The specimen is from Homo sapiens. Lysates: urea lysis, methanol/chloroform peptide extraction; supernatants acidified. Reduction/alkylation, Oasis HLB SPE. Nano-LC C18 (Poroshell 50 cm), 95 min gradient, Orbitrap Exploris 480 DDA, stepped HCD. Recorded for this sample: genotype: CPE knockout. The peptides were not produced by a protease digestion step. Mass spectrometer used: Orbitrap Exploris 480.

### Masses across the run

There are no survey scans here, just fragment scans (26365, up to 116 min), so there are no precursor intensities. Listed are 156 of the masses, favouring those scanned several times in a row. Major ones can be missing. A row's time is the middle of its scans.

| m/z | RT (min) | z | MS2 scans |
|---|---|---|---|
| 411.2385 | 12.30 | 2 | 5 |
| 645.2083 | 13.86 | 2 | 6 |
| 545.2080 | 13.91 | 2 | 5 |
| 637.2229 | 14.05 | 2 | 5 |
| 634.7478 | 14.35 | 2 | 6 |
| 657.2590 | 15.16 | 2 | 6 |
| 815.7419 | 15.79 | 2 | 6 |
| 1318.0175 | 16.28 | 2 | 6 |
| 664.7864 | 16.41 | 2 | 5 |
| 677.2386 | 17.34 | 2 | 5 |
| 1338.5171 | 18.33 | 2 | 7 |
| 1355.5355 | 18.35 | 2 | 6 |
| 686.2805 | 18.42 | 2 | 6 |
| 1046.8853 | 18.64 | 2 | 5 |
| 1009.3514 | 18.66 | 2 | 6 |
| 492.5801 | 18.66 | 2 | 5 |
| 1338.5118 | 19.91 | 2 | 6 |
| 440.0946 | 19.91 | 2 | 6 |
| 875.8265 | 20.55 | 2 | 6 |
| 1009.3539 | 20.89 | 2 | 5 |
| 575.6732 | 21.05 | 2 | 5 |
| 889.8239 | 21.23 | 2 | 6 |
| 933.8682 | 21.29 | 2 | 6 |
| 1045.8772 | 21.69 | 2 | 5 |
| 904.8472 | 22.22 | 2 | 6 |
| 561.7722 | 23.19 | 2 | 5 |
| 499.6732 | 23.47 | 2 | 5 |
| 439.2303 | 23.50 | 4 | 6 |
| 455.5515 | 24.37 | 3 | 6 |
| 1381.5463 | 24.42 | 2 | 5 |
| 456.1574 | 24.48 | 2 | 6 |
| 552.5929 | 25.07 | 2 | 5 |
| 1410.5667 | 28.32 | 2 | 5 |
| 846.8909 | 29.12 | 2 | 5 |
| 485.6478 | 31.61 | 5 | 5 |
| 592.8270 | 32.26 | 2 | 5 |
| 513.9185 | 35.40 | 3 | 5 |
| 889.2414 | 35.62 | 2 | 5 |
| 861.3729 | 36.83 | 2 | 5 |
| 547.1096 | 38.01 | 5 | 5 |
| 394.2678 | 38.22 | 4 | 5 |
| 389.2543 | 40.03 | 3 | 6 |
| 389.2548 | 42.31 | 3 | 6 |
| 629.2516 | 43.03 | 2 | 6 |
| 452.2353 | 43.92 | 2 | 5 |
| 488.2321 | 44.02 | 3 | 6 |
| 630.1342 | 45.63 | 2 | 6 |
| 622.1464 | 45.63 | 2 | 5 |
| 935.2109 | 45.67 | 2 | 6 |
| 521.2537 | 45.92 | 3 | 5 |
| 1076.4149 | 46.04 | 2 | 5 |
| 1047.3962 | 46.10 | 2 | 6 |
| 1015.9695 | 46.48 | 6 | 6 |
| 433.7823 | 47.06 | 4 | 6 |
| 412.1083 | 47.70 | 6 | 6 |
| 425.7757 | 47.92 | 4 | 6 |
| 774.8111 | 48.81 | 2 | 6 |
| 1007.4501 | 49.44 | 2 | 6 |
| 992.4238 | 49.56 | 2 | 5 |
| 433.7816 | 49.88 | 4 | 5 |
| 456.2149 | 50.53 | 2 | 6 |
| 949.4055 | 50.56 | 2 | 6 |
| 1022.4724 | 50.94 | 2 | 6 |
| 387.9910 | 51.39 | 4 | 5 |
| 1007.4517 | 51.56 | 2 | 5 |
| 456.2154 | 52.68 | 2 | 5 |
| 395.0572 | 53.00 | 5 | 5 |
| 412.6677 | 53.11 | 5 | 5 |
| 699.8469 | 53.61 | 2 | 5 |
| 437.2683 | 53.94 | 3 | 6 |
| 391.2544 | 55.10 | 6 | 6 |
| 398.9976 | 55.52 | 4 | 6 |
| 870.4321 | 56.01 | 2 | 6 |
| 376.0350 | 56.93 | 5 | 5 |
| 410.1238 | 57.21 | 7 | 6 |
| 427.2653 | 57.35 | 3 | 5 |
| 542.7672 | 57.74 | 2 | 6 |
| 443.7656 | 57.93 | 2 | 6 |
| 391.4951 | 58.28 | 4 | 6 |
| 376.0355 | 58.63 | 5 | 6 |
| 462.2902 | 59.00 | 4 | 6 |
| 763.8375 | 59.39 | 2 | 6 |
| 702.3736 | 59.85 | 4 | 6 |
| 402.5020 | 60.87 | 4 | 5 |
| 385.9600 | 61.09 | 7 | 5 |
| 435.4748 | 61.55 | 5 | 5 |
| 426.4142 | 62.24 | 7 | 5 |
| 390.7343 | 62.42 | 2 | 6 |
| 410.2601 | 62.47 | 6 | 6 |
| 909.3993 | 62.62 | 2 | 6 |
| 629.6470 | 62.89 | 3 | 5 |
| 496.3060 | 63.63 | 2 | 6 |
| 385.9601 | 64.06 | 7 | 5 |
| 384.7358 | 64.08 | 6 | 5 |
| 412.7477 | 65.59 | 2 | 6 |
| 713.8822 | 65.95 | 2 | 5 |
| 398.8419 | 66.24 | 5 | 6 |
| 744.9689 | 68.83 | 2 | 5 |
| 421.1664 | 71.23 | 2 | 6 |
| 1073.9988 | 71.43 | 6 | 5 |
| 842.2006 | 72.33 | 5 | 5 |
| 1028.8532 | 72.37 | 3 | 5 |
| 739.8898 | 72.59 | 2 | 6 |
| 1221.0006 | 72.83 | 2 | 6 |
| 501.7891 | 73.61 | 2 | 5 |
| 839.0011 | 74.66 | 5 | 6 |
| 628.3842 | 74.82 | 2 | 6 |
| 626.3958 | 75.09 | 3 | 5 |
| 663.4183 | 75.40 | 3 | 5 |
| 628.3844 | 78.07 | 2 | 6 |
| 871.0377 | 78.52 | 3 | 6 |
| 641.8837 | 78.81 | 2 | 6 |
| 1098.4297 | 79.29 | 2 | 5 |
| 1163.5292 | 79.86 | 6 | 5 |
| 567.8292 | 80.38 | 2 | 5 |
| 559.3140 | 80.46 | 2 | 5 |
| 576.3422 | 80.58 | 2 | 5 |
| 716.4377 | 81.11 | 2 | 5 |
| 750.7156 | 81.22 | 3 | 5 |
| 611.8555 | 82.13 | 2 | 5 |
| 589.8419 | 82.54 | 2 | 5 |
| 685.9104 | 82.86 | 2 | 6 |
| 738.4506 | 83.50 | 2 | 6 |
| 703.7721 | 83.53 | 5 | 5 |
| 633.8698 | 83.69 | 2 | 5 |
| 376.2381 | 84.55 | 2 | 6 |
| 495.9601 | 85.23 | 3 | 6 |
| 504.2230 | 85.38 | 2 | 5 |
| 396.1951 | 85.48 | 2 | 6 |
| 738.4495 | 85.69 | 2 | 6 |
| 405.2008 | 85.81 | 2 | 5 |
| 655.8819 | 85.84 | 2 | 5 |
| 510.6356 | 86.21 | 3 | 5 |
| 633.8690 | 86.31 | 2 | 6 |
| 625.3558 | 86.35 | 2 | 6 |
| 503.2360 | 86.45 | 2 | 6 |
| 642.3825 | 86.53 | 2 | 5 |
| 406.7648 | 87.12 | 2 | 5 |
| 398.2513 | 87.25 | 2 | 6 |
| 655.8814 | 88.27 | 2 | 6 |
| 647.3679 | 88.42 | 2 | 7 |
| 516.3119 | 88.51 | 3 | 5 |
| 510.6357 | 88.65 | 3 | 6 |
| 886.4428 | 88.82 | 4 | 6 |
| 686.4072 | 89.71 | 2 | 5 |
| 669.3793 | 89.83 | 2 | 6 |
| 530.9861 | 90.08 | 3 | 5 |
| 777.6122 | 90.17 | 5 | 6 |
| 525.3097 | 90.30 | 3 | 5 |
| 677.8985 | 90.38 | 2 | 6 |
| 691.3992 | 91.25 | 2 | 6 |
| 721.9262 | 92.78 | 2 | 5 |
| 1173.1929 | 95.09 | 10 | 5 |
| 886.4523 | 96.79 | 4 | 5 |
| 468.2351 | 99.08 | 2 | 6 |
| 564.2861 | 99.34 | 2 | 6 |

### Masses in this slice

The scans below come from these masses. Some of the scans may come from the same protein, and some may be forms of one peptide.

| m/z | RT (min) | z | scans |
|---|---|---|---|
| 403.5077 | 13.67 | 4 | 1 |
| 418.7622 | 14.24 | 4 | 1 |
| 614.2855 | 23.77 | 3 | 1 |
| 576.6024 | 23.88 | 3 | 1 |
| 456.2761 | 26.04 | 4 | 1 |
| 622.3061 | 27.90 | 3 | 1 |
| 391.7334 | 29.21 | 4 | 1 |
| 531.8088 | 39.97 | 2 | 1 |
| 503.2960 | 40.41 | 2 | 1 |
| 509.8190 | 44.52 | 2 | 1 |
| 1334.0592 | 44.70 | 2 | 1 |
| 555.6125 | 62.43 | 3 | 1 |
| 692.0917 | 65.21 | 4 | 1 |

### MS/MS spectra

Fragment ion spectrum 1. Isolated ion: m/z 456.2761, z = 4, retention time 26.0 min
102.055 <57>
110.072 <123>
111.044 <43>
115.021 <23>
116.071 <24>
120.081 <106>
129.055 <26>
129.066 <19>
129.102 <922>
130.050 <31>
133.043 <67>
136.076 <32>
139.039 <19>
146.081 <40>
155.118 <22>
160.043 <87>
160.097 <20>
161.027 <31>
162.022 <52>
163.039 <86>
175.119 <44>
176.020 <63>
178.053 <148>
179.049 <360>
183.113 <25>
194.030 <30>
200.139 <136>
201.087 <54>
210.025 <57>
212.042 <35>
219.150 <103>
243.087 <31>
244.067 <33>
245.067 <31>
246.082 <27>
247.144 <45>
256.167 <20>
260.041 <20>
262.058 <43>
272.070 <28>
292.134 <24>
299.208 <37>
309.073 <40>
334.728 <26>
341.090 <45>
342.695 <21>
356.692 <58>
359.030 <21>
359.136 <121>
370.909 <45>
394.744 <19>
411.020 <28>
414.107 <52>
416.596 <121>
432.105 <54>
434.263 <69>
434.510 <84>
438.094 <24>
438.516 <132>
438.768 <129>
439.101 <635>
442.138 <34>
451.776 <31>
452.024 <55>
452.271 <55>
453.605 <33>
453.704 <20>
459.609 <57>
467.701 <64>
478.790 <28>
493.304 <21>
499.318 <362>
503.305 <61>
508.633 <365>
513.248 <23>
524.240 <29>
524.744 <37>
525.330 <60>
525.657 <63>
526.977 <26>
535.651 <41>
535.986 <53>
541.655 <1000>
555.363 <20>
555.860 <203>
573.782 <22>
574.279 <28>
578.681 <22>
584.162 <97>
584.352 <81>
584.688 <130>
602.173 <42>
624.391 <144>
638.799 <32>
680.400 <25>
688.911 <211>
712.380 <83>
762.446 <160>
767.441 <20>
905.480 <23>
Interpreted peaks: 175.119 [y1], 555.363 [y5], 499.318 [y9^2], 555.860 [y10^2], 370.909 [y10^3], 624.391 [y11^2], 416.596 [y11^3], 688.911 [y12^2], 459.609 [y12^3], 762.446 [y13^2], 508.633 [y13^3], 541.655 [y14^3], 584.352 [y15^3], 438.516 [y15^4], 200.139 [b2], 299.208 [b3], 712.380 [b6], 356.692 [b6^2], 680.400 [y12-NH3^2], 183.113 [b2-NH3], 451.776 [p-H2O^4], 452.024 [p-NH3^4], 513.248 [int(VFEH)], 102.055 [E immonium], 110.072 [H immonium], 120.081 [F immonium], 438.768 [y15^4+i], 452.271 [p-NH3^4+i], 584.688 [y15^3+i]
Sequences that fit:
#1 AKVFEHIGKRTPIAVR: 99%
From: Catalase (CAT, P00432, Bos taurus), a common contaminant

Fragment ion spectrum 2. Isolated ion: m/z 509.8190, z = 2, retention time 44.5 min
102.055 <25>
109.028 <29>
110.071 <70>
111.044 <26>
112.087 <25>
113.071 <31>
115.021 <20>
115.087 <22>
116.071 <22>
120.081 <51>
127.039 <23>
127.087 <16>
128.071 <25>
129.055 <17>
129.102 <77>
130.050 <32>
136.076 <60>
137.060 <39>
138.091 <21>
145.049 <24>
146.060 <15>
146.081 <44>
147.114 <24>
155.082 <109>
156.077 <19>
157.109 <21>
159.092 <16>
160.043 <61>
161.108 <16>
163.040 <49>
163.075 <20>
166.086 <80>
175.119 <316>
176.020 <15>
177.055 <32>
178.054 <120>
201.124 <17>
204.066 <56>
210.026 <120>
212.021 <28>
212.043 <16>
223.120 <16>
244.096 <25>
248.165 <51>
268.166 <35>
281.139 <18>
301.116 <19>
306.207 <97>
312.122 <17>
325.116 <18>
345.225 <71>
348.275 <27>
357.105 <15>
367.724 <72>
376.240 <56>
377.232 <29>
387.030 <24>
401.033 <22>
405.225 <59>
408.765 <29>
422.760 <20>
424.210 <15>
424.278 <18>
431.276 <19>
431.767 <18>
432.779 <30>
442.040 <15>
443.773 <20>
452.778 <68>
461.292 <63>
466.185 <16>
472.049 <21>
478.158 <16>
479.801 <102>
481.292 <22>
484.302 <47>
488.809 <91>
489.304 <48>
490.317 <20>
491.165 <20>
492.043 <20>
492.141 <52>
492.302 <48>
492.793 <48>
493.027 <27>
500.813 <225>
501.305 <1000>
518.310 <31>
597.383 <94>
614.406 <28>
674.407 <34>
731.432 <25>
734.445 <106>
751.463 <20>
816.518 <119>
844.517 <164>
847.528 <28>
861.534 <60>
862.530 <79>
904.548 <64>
Interpreted peaks: 175.119 [y1], 345.225 [y3], 614.406 [y5], 751.463 [y6], 376.240 [y6^2], 432.779 [y7^2], 461.292 [y8^2], 155.082 [b2], 268.166 [b3], 405.225 [b4], 518.310 [b5], 674.407 [b6], 731.432 [b7], 844.517 [b8], 422.760 [b8^2], 157.109 [y1-H2O], 484.302 [y4-NH3], 597.383 [y5-NH3], 734.445 [y6-NH3], 367.724 [y6-NH3^2], 847.528 [y7-NH3], 904.548 [y8-NH3], 452.778 [y8-NH3^2], 127.087 [a2], 377.232 [a4], 490.317 [a5], 816.518 [a8], 500.813 [p-H2O^2], 501.305 [p-NH3^2], 110.071 [H immonium], 112.087 [R-NH3 immonium]
Sequences that fit:
#1 PGLHLRGIR: 99%
From: Tubulointerstitial nephritis antigen-like (TINAGL1, Q9GZM7)

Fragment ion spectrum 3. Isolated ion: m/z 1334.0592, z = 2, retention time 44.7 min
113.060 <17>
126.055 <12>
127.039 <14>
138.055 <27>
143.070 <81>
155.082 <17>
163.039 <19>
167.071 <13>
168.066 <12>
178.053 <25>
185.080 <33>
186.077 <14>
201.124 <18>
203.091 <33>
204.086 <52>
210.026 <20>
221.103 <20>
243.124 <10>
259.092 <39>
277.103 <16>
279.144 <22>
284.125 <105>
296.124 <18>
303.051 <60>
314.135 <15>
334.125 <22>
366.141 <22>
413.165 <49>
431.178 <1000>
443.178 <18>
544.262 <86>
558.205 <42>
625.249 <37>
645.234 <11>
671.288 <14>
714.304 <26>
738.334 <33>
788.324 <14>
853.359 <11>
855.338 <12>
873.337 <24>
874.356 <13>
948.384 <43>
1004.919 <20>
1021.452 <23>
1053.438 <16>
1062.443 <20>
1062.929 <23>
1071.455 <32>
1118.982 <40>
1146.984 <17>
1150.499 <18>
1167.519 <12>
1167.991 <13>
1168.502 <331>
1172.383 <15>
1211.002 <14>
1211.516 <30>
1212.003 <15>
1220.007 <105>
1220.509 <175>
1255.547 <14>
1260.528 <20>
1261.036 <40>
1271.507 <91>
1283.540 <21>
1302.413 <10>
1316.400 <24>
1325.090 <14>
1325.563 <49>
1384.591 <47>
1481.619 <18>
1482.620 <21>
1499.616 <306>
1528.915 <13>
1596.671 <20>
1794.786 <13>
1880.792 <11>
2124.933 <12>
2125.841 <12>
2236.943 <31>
Interpreted peaks: 277.103 [y2], 334.125 [y3], 431.178 [y4], 544.262 [y5], 788.324 [y7], 1071.455 [y10], 1168.502 [y11], 1283.540 [y12], 1794.786 [y16], 1220.007 [y22^2], 671.288 [b6], 873.337 [b8], 1255.547 [b11], 1384.591 [b12], 1499.616 [b13], 1596.671 [b14], 1004.919 [b18^2], 1062.443 [b19^2], 2236.943 [b20], 1118.982 [b20^2], 1260.528 [b23^2], 259.092 [y2-H2O], 413.165 [y4-H2O], 1053.438 [y10-H2O], 1150.499 [y11-H2O], 1211.002 [y22-H2O^2], 855.338 [b8-H2O], 1481.619 [b13-H2O], 201.124 [a2], 1325.563 [p-NH3^2], 155.082 [int(PG)], 284.125 [int(PGE)], 296.124 [int(PSE-H2O)], 314.135 [int(PSE)], 443.178 [int(PSEE)], 558.205 [int(PSEED)], 625.249 [int(PPGEED)], 645.234 [int(PSEEDS)], 1220.509 [y22^2+i], 1261.036 [b23^2+i], 1482.620 [b13-H2O+i]
Sequences that fit:
#1 DLPSEEDSPREEDPPGEEDLPGEE: 99%
From: Carbonic anhydrase 9 (CA9, Q16790)

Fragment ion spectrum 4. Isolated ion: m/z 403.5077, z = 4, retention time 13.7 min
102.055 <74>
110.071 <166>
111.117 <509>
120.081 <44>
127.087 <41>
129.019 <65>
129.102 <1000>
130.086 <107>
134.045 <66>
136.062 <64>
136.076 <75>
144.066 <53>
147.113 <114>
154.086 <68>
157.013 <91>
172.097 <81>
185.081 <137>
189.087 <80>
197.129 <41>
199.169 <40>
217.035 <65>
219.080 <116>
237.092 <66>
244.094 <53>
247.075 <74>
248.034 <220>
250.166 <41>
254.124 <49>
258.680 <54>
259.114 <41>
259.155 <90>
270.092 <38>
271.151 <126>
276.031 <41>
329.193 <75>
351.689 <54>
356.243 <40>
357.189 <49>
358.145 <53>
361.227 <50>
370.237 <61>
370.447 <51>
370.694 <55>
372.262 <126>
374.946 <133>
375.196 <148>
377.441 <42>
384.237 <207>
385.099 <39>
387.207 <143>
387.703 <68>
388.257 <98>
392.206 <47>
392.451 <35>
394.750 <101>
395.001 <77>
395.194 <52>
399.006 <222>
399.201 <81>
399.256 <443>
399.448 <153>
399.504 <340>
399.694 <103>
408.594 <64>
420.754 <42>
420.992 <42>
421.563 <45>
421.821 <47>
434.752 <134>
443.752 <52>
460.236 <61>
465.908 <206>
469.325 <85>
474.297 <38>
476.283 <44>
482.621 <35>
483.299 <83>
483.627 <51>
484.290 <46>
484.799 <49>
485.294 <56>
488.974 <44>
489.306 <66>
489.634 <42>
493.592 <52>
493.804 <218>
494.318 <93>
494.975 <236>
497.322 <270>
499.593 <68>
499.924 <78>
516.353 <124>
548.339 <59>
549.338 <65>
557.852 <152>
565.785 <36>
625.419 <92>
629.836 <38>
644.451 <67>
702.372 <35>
Interpreted peaks: 147.113 [y1], 388.257 [y3], 516.353 [y4], 258.680 [y4^2], 644.451 [y5], 372.262 [y6^2], 493.804 [y8^2], 557.852 [y9^2], 271.151 [b2], 384.237 [b3], 497.322 [b4], 625.419 [b5], 370.237 [b6^2], 434.752 [b7^2], 484.290 [b8^2], 548.339 [b9^2], 408.594 [b10^3], 488.974 [b12^3], 129.102 [y1-H2O], 130.086 [y1-NH3], 250.166 [y4-NH3^2], 484.799 [y8-H2O^2], 485.294 [y8-NH3^2], 549.338 [y9-NH3^2], 254.124 [b2-NH3], 361.227 [b6-H2O^2], 356.243 [a3], 469.325 [a4], 399.006 [p-H2O^4], 399.256 [p-NH3^4], 102.055 [E immonium], 399.504 [p-NH3^4+i], 489.306 [b12^3+i]
Sequences that fit:
#1 NRIIKNEVKKLQK: 99%
From: Large ribosomal subunit protein eL14 (RPL14, P50914)

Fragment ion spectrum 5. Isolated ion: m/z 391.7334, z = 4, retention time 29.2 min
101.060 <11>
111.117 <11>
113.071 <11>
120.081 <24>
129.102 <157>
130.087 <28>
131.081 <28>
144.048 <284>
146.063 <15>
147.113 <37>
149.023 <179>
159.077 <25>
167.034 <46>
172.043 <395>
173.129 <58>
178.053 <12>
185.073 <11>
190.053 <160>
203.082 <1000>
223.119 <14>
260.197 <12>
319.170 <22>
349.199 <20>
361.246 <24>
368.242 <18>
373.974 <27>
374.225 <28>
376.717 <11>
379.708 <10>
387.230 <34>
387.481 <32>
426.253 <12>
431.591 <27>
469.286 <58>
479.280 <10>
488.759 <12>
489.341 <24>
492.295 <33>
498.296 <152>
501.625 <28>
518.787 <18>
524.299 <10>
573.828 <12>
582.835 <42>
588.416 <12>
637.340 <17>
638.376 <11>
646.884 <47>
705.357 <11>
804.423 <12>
Interpreted peaks: 147.113 [y1], 260.197 [y2], 361.246 [y3], 489.341 [y4], 368.242 [y6^2], 518.787 [y9^2], 582.835 [y10^2], 646.884 [y11^2], 431.591 [y11^3], 469.286 [y12^3], 498.296 [y13^3], 373.974 [y13^4], 159.077 [b2], 488.759 [b9^2], 129.102 [y1-H2O], 130.087 [y1-NH3], 573.828 [y10-H2O^2], 638.376 [y11-NH3^2], 349.199 [b7-NH3^2], 131.081 [a2], 387.230 [p-H2O^4], 387.481 [p-NH3^4], 120.081 [F immonium], 374.225 [y13^4+i]
Sequences that fit:
#1 ASIKKGEDFVKTLK: 99%
From: Malate dehydrogenase, mitochondrial (MDH2, P40926)

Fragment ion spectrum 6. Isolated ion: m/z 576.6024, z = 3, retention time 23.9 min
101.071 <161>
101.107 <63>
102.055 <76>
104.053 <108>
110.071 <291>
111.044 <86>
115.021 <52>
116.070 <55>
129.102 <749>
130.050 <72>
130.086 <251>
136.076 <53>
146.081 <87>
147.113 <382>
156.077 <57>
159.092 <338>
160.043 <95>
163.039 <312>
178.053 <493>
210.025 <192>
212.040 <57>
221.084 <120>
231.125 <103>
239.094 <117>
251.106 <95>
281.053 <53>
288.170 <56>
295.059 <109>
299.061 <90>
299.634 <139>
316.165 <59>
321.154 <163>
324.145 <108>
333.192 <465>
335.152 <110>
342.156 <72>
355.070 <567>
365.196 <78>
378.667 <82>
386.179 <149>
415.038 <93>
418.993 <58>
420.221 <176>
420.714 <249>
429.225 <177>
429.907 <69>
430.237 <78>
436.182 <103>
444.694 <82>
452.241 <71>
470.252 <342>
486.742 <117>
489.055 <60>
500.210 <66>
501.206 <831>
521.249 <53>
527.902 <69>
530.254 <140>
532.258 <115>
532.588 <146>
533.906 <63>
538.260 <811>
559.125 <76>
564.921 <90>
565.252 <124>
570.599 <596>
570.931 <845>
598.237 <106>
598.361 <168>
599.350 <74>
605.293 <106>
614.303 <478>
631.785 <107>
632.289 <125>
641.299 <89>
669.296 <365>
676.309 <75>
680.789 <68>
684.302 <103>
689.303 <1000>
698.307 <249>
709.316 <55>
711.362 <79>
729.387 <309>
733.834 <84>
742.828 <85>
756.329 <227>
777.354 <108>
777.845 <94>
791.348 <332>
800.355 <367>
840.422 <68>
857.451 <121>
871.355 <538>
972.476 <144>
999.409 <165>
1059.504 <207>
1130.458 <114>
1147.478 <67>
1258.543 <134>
Interpreted peaks: 147.113 [y1], 333.192 [y2], 470.252 [y3], 729.387 [y5], 365.196 [y5^2], 857.451 [y6], 429.225 [y6^2], 972.476 [y7], 486.742 [y7^2], 1059.504 [y8], 530.254 [y8^2], 614.303 [y10^2], 538.260 [y13^3], 386.179 [b3], 501.206 [b4], 251.106 [b4^2], 299.634 [b5^2], 669.296 [b6], 335.152 [b6^2], 756.329 [b7], 378.667 [b7^2], 871.355 [b8], 436.182 [b8^2], 999.409 [b9], 500.210 [b9^2], 1130.458 [b10], 1258.543 [b11], 698.307 [b12^2], 791.348 [b13^2], 129.102 [y1-H2O], 130.086 [y1-NH3], 316.165 [y2-NH3], 452.241 [y3-H2O], 840.422 [y6-NH3], 420.714 [y6-NH3^2], 521.249 [y8-H2O^2], 605.293 [y10-H2O^2], 689.303 [b12-H2O^2], 641.299 [a6], 570.599 [p-H2O^3], 570.931 [p-NH3^3], 324.145 [int(HW)], 101.071 [Q immonium], 101.107 [K immonium], 104.053 [M immonium], 110.071 [H immonium], 159.092 [W immonium]
Sequences that fit:
#1 DNRDPASDQMKHWK: 99%
From: Catalase (CAT, P00432, Bos taurus), a common contaminant

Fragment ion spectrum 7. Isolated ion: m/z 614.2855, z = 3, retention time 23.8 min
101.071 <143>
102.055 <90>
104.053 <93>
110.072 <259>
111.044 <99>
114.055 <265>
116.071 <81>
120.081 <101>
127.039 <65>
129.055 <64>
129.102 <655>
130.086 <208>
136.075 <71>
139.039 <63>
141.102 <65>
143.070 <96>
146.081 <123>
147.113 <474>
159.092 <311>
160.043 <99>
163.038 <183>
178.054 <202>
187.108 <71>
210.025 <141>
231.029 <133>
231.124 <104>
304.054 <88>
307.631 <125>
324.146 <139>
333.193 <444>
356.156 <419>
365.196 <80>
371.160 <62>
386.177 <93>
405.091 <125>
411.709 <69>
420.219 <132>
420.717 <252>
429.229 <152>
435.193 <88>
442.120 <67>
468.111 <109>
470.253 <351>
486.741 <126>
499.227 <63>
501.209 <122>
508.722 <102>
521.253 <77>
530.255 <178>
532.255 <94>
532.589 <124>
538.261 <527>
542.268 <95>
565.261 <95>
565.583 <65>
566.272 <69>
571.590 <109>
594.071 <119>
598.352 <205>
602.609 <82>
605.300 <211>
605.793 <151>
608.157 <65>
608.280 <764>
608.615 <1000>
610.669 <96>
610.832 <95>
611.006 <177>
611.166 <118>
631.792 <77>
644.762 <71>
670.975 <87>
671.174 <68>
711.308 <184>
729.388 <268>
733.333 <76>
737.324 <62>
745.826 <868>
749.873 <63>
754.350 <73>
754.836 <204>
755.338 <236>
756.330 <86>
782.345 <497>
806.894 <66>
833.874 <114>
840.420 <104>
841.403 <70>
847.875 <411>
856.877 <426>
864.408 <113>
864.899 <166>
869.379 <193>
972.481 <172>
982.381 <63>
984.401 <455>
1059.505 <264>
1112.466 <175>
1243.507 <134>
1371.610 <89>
Compared with scan 6, the neutral mass is about 113.05 Da heavier. The peaks in common include that scan's y5, y5^2, y6^2, y7, y7^2, y8, y8^2 and y13^3. Shifted by that mass, divided by the ion's charge: that scan's b3 to 499.227 (b4 here), b4^2 to 307.631 (b5^2 here), b5^2 to 356.156 (b6^2 here), b6 to 782.345 (b7 here), b7 to 869.379 (b8 here).
Interpreted peaks: 147.113 [y1], 333.193 [y2], 470.253 [y3], 598.352 [y4], 729.388 [y5], 365.196 [y5^2], 429.229 [y6^2], 972.481 [y7], 486.741 [y7^2], 1059.505 [y8], 530.255 [y8^2], 749.873 [y12^2], 806.894 [y13^2], 538.261 [y13^3], 864.408 [y14^2], 114.055 [b1], 499.227 [b4], 307.631 [b5^2], 711.308 [b6], 356.156 [b6^2], 782.345 [b7], 869.379 [b8], 435.193 [b8^2], 984.401 [b9], 1112.466 [b10], 1243.507 [b11], 1371.610 [b12], 754.836 [b13^2], 847.875 [b14^2], 129.102 [y1-H2O], 130.086 [y1-NH3], 840.420 [y6-NH3], 420.717 [y6-NH3^2], 521.253 [y8-H2O^2], 605.300 [y10-H2O^2], 605.793 [y10-NH3^2], 745.826 [b13-H2O^2], 754.350 [a7], 608.280 [p-H2O^3], 608.615 [p-NH3^3], 324.146 [int(HW)], 371.160 [int(DPAS)], 386.177 [int(DNR)], 501.209 [int(DNRD)], 101.071 [Q immonium], 104.053 [M immonium], 110.072 [H immonium], 159.092 [W immonium], 755.338 [b13^2+i]
Sequences that fit:
#1 [+42.0106]-ADNRDPASDQMKHWK: 99%
From: Catalase (CAT, P00432, Bos taurus), a common contaminant

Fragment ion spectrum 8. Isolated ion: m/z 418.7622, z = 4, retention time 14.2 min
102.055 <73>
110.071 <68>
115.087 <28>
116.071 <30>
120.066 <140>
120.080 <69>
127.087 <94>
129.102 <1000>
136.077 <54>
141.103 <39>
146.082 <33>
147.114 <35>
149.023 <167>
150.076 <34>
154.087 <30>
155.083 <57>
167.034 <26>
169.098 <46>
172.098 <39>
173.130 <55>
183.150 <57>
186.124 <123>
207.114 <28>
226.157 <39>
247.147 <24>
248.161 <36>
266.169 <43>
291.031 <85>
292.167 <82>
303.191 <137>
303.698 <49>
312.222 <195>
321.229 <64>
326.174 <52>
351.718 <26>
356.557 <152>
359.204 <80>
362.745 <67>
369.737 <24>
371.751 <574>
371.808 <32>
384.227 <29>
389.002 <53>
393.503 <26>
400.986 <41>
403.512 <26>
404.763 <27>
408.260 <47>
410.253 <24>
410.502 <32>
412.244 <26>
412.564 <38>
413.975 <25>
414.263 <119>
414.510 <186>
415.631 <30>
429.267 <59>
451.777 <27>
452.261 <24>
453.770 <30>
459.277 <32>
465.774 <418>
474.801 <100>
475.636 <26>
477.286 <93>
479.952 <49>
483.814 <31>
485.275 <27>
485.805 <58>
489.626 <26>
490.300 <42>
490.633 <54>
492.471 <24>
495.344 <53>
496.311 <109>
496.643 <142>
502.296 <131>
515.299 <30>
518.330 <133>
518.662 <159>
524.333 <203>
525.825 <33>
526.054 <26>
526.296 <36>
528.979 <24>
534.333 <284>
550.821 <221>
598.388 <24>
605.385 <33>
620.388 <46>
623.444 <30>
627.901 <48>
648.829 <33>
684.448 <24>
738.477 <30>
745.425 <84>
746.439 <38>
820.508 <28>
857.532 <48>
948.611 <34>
Interpreted peaks: 120.066 [y1], 248.161 [y2], 371.751 [y6^2], 857.532 [y7], 429.267 [y7^2], 485.805 [y8^2], 534.333 [y9^2], 356.557 [y9^3], 598.388 [y10^2], 496.311 [y12^3], 186.124 [b2], 477.286 [b4], 605.385 [b5], 303.191 [b5^2], 351.718 [b6^2], 408.260 [b7^2], 465.774 [b8^2], 475.636 [b12^3], 518.330 [b13^3], 102.055 [y1-H2O], 116.071 [y2-NH3^2], 362.745 [y6-H2O^2], 525.825 [y9-NH3^2], 169.098 [b2-NH3], 459.277 [b4-H2O], 414.263 [p-H2O^4], 414.510 [p-NH3^4], 326.174 [int(PLD)], 495.344 [int(LRPK)], 136.077 [Y immonium], 496.643 [y12^3+i], 518.662 [b13^3+i]
Sequences that fit:
#1 GKKYKPLDLRPKKT: 99%
From: Large ribosomal subunit protein uL29 (RPL35, P42766)

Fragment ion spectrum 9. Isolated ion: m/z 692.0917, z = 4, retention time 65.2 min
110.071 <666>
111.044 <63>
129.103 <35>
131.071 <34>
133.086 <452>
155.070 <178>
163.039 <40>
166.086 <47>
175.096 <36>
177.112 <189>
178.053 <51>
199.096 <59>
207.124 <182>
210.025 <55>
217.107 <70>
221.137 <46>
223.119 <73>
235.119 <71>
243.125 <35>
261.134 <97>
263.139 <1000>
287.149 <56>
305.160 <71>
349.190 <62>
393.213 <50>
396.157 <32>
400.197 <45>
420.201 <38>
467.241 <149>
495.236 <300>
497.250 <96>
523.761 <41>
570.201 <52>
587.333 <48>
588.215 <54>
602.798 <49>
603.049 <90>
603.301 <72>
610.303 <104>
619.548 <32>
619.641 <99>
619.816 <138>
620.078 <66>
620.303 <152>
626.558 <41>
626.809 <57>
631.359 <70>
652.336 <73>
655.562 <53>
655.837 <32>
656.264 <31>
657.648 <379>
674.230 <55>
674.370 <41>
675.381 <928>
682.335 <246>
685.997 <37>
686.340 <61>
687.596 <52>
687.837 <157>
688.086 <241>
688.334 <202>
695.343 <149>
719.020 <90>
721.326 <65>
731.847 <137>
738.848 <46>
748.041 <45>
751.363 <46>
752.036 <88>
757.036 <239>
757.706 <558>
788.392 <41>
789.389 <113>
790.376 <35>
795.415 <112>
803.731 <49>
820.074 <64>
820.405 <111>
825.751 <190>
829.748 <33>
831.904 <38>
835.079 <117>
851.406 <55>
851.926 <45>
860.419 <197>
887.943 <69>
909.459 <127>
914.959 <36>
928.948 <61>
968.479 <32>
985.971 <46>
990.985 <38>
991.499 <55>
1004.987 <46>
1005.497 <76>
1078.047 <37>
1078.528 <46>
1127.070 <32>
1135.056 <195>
Interpreted peaks: 166.086 [y1], 263.139 [y2], 400.197 [y3], 497.250 [y4], 682.335 [y6], 795.415 [y7], 909.459 [y8], 523.761 [y9^2], 652.336 [y12^2], 757.706 [y20^3], 602.798 [y21^4], 495.236 [b4], 721.326 [b6], 731.847 [b12^2], 788.392 [b13^2], 831.904 [b14^2], 860.419 [b15^2], 928.948 [b16^2], 619.641 [b16^3], 985.971 [b17^2], 657.648 [b17^3], 695.343 [b18^3], 719.020 [b19^3], 1135.056 [b20^2], 757.036 [b20^3], 789.389 [b21^3], 835.079 [b22^3], 1078.528 [y19-H2O^2], 851.406 [b15-H2O^2], 467.241 [a4], 687.596 [p-H2O^4], 687.837 [p-NH3^4], 207.124 [int(HP-CO)], 235.119 [int(HP)], 420.201 [int(ANPH)], 110.071 [H immonium], 603.049 [y21^4+i], 603.301 [y21^4+2i], 688.086 [p-NH3^4+i], 688.334 [p-NH3^4+2i]
Sequences that fit:
#1 [-17.0265]-QFVHPEHRSFVDLSGHNLANPHPF: 99%
From: Calsyntenin-1 (CLSTN1, O94985)

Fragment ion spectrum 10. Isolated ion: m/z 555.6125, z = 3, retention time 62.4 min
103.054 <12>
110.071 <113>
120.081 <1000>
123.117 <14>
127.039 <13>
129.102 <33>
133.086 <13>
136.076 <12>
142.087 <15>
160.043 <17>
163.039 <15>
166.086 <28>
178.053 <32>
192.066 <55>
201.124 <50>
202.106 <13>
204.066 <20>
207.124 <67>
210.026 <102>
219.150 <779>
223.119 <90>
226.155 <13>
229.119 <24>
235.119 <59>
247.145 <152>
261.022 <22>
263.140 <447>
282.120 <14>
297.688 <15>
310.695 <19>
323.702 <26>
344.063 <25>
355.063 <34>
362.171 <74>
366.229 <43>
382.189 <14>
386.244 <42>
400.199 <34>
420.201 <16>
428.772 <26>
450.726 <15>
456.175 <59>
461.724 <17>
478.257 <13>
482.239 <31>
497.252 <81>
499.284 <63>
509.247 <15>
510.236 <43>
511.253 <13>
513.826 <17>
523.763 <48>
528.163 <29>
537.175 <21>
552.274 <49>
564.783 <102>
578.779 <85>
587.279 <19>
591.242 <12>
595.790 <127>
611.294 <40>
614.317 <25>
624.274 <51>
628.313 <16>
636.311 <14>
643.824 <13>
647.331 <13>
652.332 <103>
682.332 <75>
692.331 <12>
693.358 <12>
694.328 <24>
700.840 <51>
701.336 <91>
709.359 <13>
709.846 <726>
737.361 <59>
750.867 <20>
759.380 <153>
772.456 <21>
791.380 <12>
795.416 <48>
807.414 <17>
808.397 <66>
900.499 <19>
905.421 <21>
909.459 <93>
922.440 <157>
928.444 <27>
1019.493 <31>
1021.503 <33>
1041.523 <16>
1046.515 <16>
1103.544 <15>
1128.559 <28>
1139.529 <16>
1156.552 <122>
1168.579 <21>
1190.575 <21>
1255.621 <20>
Against scan 9, the neutral mass is about 1100.52 Da lighter. Recurring here: that scan's y2, y3, y4, y6, y7, y8, y9^2 and y12^2.
Interpreted peaks: 166.086 [y1], 263.140 [y2], 400.199 [y3], 497.252 [y4], 611.294 [y5], 682.332 [y6], 795.416 [y7], 909.459 [y8], 1046.515 [y9], 523.763 [y9^2], 1103.544 [y10], 552.274 [y10^2], 1190.575 [y11], 595.790 [y11^2], 652.332 [y12^2], 709.846 [y13^2], 759.380 [y14^2], 247.145 [b2], 362.171 [b3], 1168.579 [b11], 382.189 [y3-H2O], 587.279 [y11-NH3^2], 643.824 [y12-NH3^2], 700.840 [y13-H2O^2], 701.336 [y13-NH3^2], 750.867 [y14-NH3^2], 219.150 [a2], 201.124 [int(LS)], 207.124 [int(PH-CO)], 229.119 [int(DL)], 235.119 [int(PH)], 282.120 [int(SGH)], 420.201 [int(ANPH)], 110.071 [H immonium], 120.081 [F immonium]
Sequences that fit:
#1 FVDLSGHNLANPHPF: 99%
From: Calsyntenin-1 (CLSTN1, O94985)

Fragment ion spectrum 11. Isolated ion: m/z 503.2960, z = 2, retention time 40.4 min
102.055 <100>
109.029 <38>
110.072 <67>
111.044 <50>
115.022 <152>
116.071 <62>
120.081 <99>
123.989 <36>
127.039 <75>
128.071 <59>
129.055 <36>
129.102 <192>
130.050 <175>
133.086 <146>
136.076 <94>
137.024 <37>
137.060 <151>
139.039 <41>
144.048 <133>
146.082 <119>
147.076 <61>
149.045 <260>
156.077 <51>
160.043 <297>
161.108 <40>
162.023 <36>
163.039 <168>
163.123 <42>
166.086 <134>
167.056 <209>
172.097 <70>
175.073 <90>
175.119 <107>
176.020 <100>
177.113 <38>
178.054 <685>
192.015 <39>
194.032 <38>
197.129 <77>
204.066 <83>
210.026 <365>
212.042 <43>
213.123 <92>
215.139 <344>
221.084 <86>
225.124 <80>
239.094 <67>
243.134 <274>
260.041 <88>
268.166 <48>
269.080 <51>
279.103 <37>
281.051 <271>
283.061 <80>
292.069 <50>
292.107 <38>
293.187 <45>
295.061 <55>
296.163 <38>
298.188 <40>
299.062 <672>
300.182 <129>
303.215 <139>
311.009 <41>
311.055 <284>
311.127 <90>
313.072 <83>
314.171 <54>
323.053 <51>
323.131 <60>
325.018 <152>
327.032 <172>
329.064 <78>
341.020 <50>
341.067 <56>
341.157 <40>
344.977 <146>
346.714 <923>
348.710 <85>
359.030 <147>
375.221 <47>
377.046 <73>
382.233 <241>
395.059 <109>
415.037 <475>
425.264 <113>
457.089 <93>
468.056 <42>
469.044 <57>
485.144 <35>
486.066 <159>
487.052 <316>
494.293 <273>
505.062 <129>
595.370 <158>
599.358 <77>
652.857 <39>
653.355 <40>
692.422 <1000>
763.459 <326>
Interpreted peaks: 175.119 [y1], 425.264 [y3], 595.370 [y5], 298.188 [y5^2], 692.422 [y6], 346.714 [y6^2], 763.459 [y7], 382.233 [y7^2], 243.134 [b2], 314.171 [b3], 225.124 [b2-H2O], 296.163 [b3-H2O], 102.055 [a1], 215.139 [a2], 494.293 [p-H2O^2], 268.166 [int(PGL)], 110.072 [H immonium]
Sequences that fit:
#1 ELAPGLHLR: 98%
From: Tubulointerstitial nephritis antigen-like (TINAGL1, Q9GZM7)

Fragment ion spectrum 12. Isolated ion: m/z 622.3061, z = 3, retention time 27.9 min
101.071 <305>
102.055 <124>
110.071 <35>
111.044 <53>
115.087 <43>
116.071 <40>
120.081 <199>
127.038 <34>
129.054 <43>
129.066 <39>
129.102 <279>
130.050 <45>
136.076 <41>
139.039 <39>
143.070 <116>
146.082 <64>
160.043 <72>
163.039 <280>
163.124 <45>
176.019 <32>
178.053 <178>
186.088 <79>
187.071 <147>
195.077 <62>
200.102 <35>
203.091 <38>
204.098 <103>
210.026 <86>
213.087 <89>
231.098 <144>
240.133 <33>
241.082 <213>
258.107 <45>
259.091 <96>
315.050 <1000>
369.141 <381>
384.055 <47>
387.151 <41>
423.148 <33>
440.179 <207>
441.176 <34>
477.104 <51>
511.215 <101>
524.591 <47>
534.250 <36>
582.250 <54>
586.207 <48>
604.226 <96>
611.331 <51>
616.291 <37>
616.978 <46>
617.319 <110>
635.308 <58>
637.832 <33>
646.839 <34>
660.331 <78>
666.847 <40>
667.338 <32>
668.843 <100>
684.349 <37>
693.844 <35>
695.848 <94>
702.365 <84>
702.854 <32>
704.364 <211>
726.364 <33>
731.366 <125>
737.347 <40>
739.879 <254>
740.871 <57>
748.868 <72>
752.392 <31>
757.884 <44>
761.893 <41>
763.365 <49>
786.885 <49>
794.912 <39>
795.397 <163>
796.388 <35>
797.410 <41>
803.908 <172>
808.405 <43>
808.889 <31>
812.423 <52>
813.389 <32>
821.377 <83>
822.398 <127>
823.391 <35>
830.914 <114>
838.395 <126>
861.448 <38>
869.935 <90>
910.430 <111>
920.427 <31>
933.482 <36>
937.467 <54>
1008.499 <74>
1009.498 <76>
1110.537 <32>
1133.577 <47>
Interpreted peaks: 204.098 [y2], 737.347 [y6], 838.395 [y7], 937.467 [y8], 1008.499 [y9], 668.843 [y12^2], 704.364 [y13^2], 739.879 [y14^2], 803.908 [y15^2], 259.091 [b2], 387.151 [b3], 186.088 [y2-H2O], 187.071 [y2-NH3], 660.331 [y12-NH3^2], 695.848 [y13-NH3^2], 731.366 [y14-NH3^2], 795.397 [y15-NH3^2], 241.082 [b2-H2O], 369.141 [b3-H2O], 440.179 [b4-H2O], 511.215 [b5-H2O], 582.250 [b6-H2O], 910.430 [b9-H2O], 1009.498 [b10-H2O], 1110.537 [b11-H2O], 684.349 [b13-H2O^2], 748.868 [b14-H2O^2], 822.398 [b15-H2O^2], 102.055 [a1], 231.098 [a2], 200.102 [int(QA)], 258.107 [int(EQ)], 101.071 [Q immonium], 120.081 [F immonium]
Sequences that fit:
#1 EEQAAAEKAVTKEEFQG: 99%
From: Small ribosomal subunit protein uS2B (RPSA2, A0A8I5KQE6) (or a close relative)

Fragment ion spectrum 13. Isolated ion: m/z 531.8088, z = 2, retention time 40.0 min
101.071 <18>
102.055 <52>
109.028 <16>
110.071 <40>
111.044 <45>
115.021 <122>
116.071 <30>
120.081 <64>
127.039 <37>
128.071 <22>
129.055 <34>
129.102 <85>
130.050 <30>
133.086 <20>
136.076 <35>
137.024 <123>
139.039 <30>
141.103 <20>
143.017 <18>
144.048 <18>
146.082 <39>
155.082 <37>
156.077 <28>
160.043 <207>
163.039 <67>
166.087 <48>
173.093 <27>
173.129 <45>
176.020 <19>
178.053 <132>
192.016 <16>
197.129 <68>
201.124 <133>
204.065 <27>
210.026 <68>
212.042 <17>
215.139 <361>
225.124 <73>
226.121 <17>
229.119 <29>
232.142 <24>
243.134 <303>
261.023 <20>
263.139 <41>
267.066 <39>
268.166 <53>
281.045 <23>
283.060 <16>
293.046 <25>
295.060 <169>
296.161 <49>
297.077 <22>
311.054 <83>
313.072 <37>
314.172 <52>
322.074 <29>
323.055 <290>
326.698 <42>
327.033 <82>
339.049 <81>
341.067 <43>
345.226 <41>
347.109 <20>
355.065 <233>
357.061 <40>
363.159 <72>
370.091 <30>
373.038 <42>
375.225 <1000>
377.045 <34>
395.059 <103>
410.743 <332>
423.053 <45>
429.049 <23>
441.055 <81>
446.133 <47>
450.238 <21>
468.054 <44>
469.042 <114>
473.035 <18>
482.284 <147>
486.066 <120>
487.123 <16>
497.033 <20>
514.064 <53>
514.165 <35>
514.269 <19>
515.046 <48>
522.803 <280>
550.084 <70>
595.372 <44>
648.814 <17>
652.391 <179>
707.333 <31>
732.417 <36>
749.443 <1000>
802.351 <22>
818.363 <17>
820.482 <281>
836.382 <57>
Compared with scan 11, this peptide measures about 57.03 Da heavier. Recurring here: scan 11's b2 and b3. Moved by the same mass, divided by the ion's charge: that scan's y1 to 232.142 (y2 here), y3 to 482.284 (y4 here), y5 to 652.391 (y6 here), y5^2 to 326.698 (y6^2 here), y6 to 749.443 (y7 here).
Interpreted peaks: 232.142 [y2], 345.226 [y3], 482.284 [y4], 595.372 [y5], 652.391 [y6], 326.698 [y6^2], 749.443 [y7], 375.225 [y7^2], 820.482 [y8], 410.743 [y8^2], 243.134 [b2], 314.172 [b3], 732.417 [y7-NH3], 225.124 [b2-H2O], 296.161 [b3-H2O], 450.238 [b5-H2O], 102.055 [a1], 215.139 [a2], 522.803 [p-H2O^2], 155.082 [int(PG)], 226.121 [int(APG)], 268.166 [int(PGL)], 110.071 [H immonium]
Sequences that fit:
#1 ELAPGLHLRG: 99%
From: Tubulointerstitial nephritis antigen-like (TINAGL1, Q9GZM7)

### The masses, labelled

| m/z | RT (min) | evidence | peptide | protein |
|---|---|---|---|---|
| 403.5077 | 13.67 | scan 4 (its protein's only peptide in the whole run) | NRIIKNEVKKLQK | RPL14 (rests on one peptide) |
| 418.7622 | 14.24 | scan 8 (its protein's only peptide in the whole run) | GKKYKPLDLRPKKT | RPL35 (rests on one peptide) |
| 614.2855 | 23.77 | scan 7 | [+42.0106]-ADNRDPASDQMKHWK | CAT of Bos taurus, a contaminant |
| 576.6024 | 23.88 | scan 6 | DNRDPASDQMKHWK | CAT of Bos taurus, a contaminant |
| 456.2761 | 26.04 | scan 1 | AKVFEHIGKRTPIAVR | CAT of Bos taurus, a contaminant |
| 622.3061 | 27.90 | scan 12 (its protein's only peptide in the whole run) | EEQAAAEKAVTKEEFQG | RPSA2 (or a close relative) (rests on one peptide) |
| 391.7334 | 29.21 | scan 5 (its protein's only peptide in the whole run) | ASIKKGEDFVKTLK | MDH2 (rests on one peptide) |
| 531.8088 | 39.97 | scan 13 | ELAPGLHLRG | TINAGL1 |
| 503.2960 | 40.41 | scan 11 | ELAPGLHLR | TINAGL1 |
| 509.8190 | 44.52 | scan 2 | PGLHLRGIR | TINAGL1 |
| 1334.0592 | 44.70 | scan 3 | DLPSEEDSPREEDPPGEEDLPGEE | CA9 |
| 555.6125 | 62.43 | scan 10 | FVDLSGHNLANPHPF | CLSTN1 |
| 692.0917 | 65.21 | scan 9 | [-17.0265]-QFVHPEHRSFVDLSGHNLANPHPF | CLSTN1 |

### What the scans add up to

- Scans 1, 6 and 7: 3 peptides of Catalase (CAT, P00432, Bos taurus), a common contaminant. These scans cover residues 2-16 and 97-112 of its 527 residues.
- Scans 2, 11 and 13: 3 peptides of Tubulointerstitial nephritis antigen-like (TINAGL1, Q9GZM7). These scans cover residues 30-41 of its 467 residues.
- Scans 9 and 10: 2 peptides of Calsyntenin-1 (CLSTN1, O94985). These scans cover residues 830-853 of its 981 residues.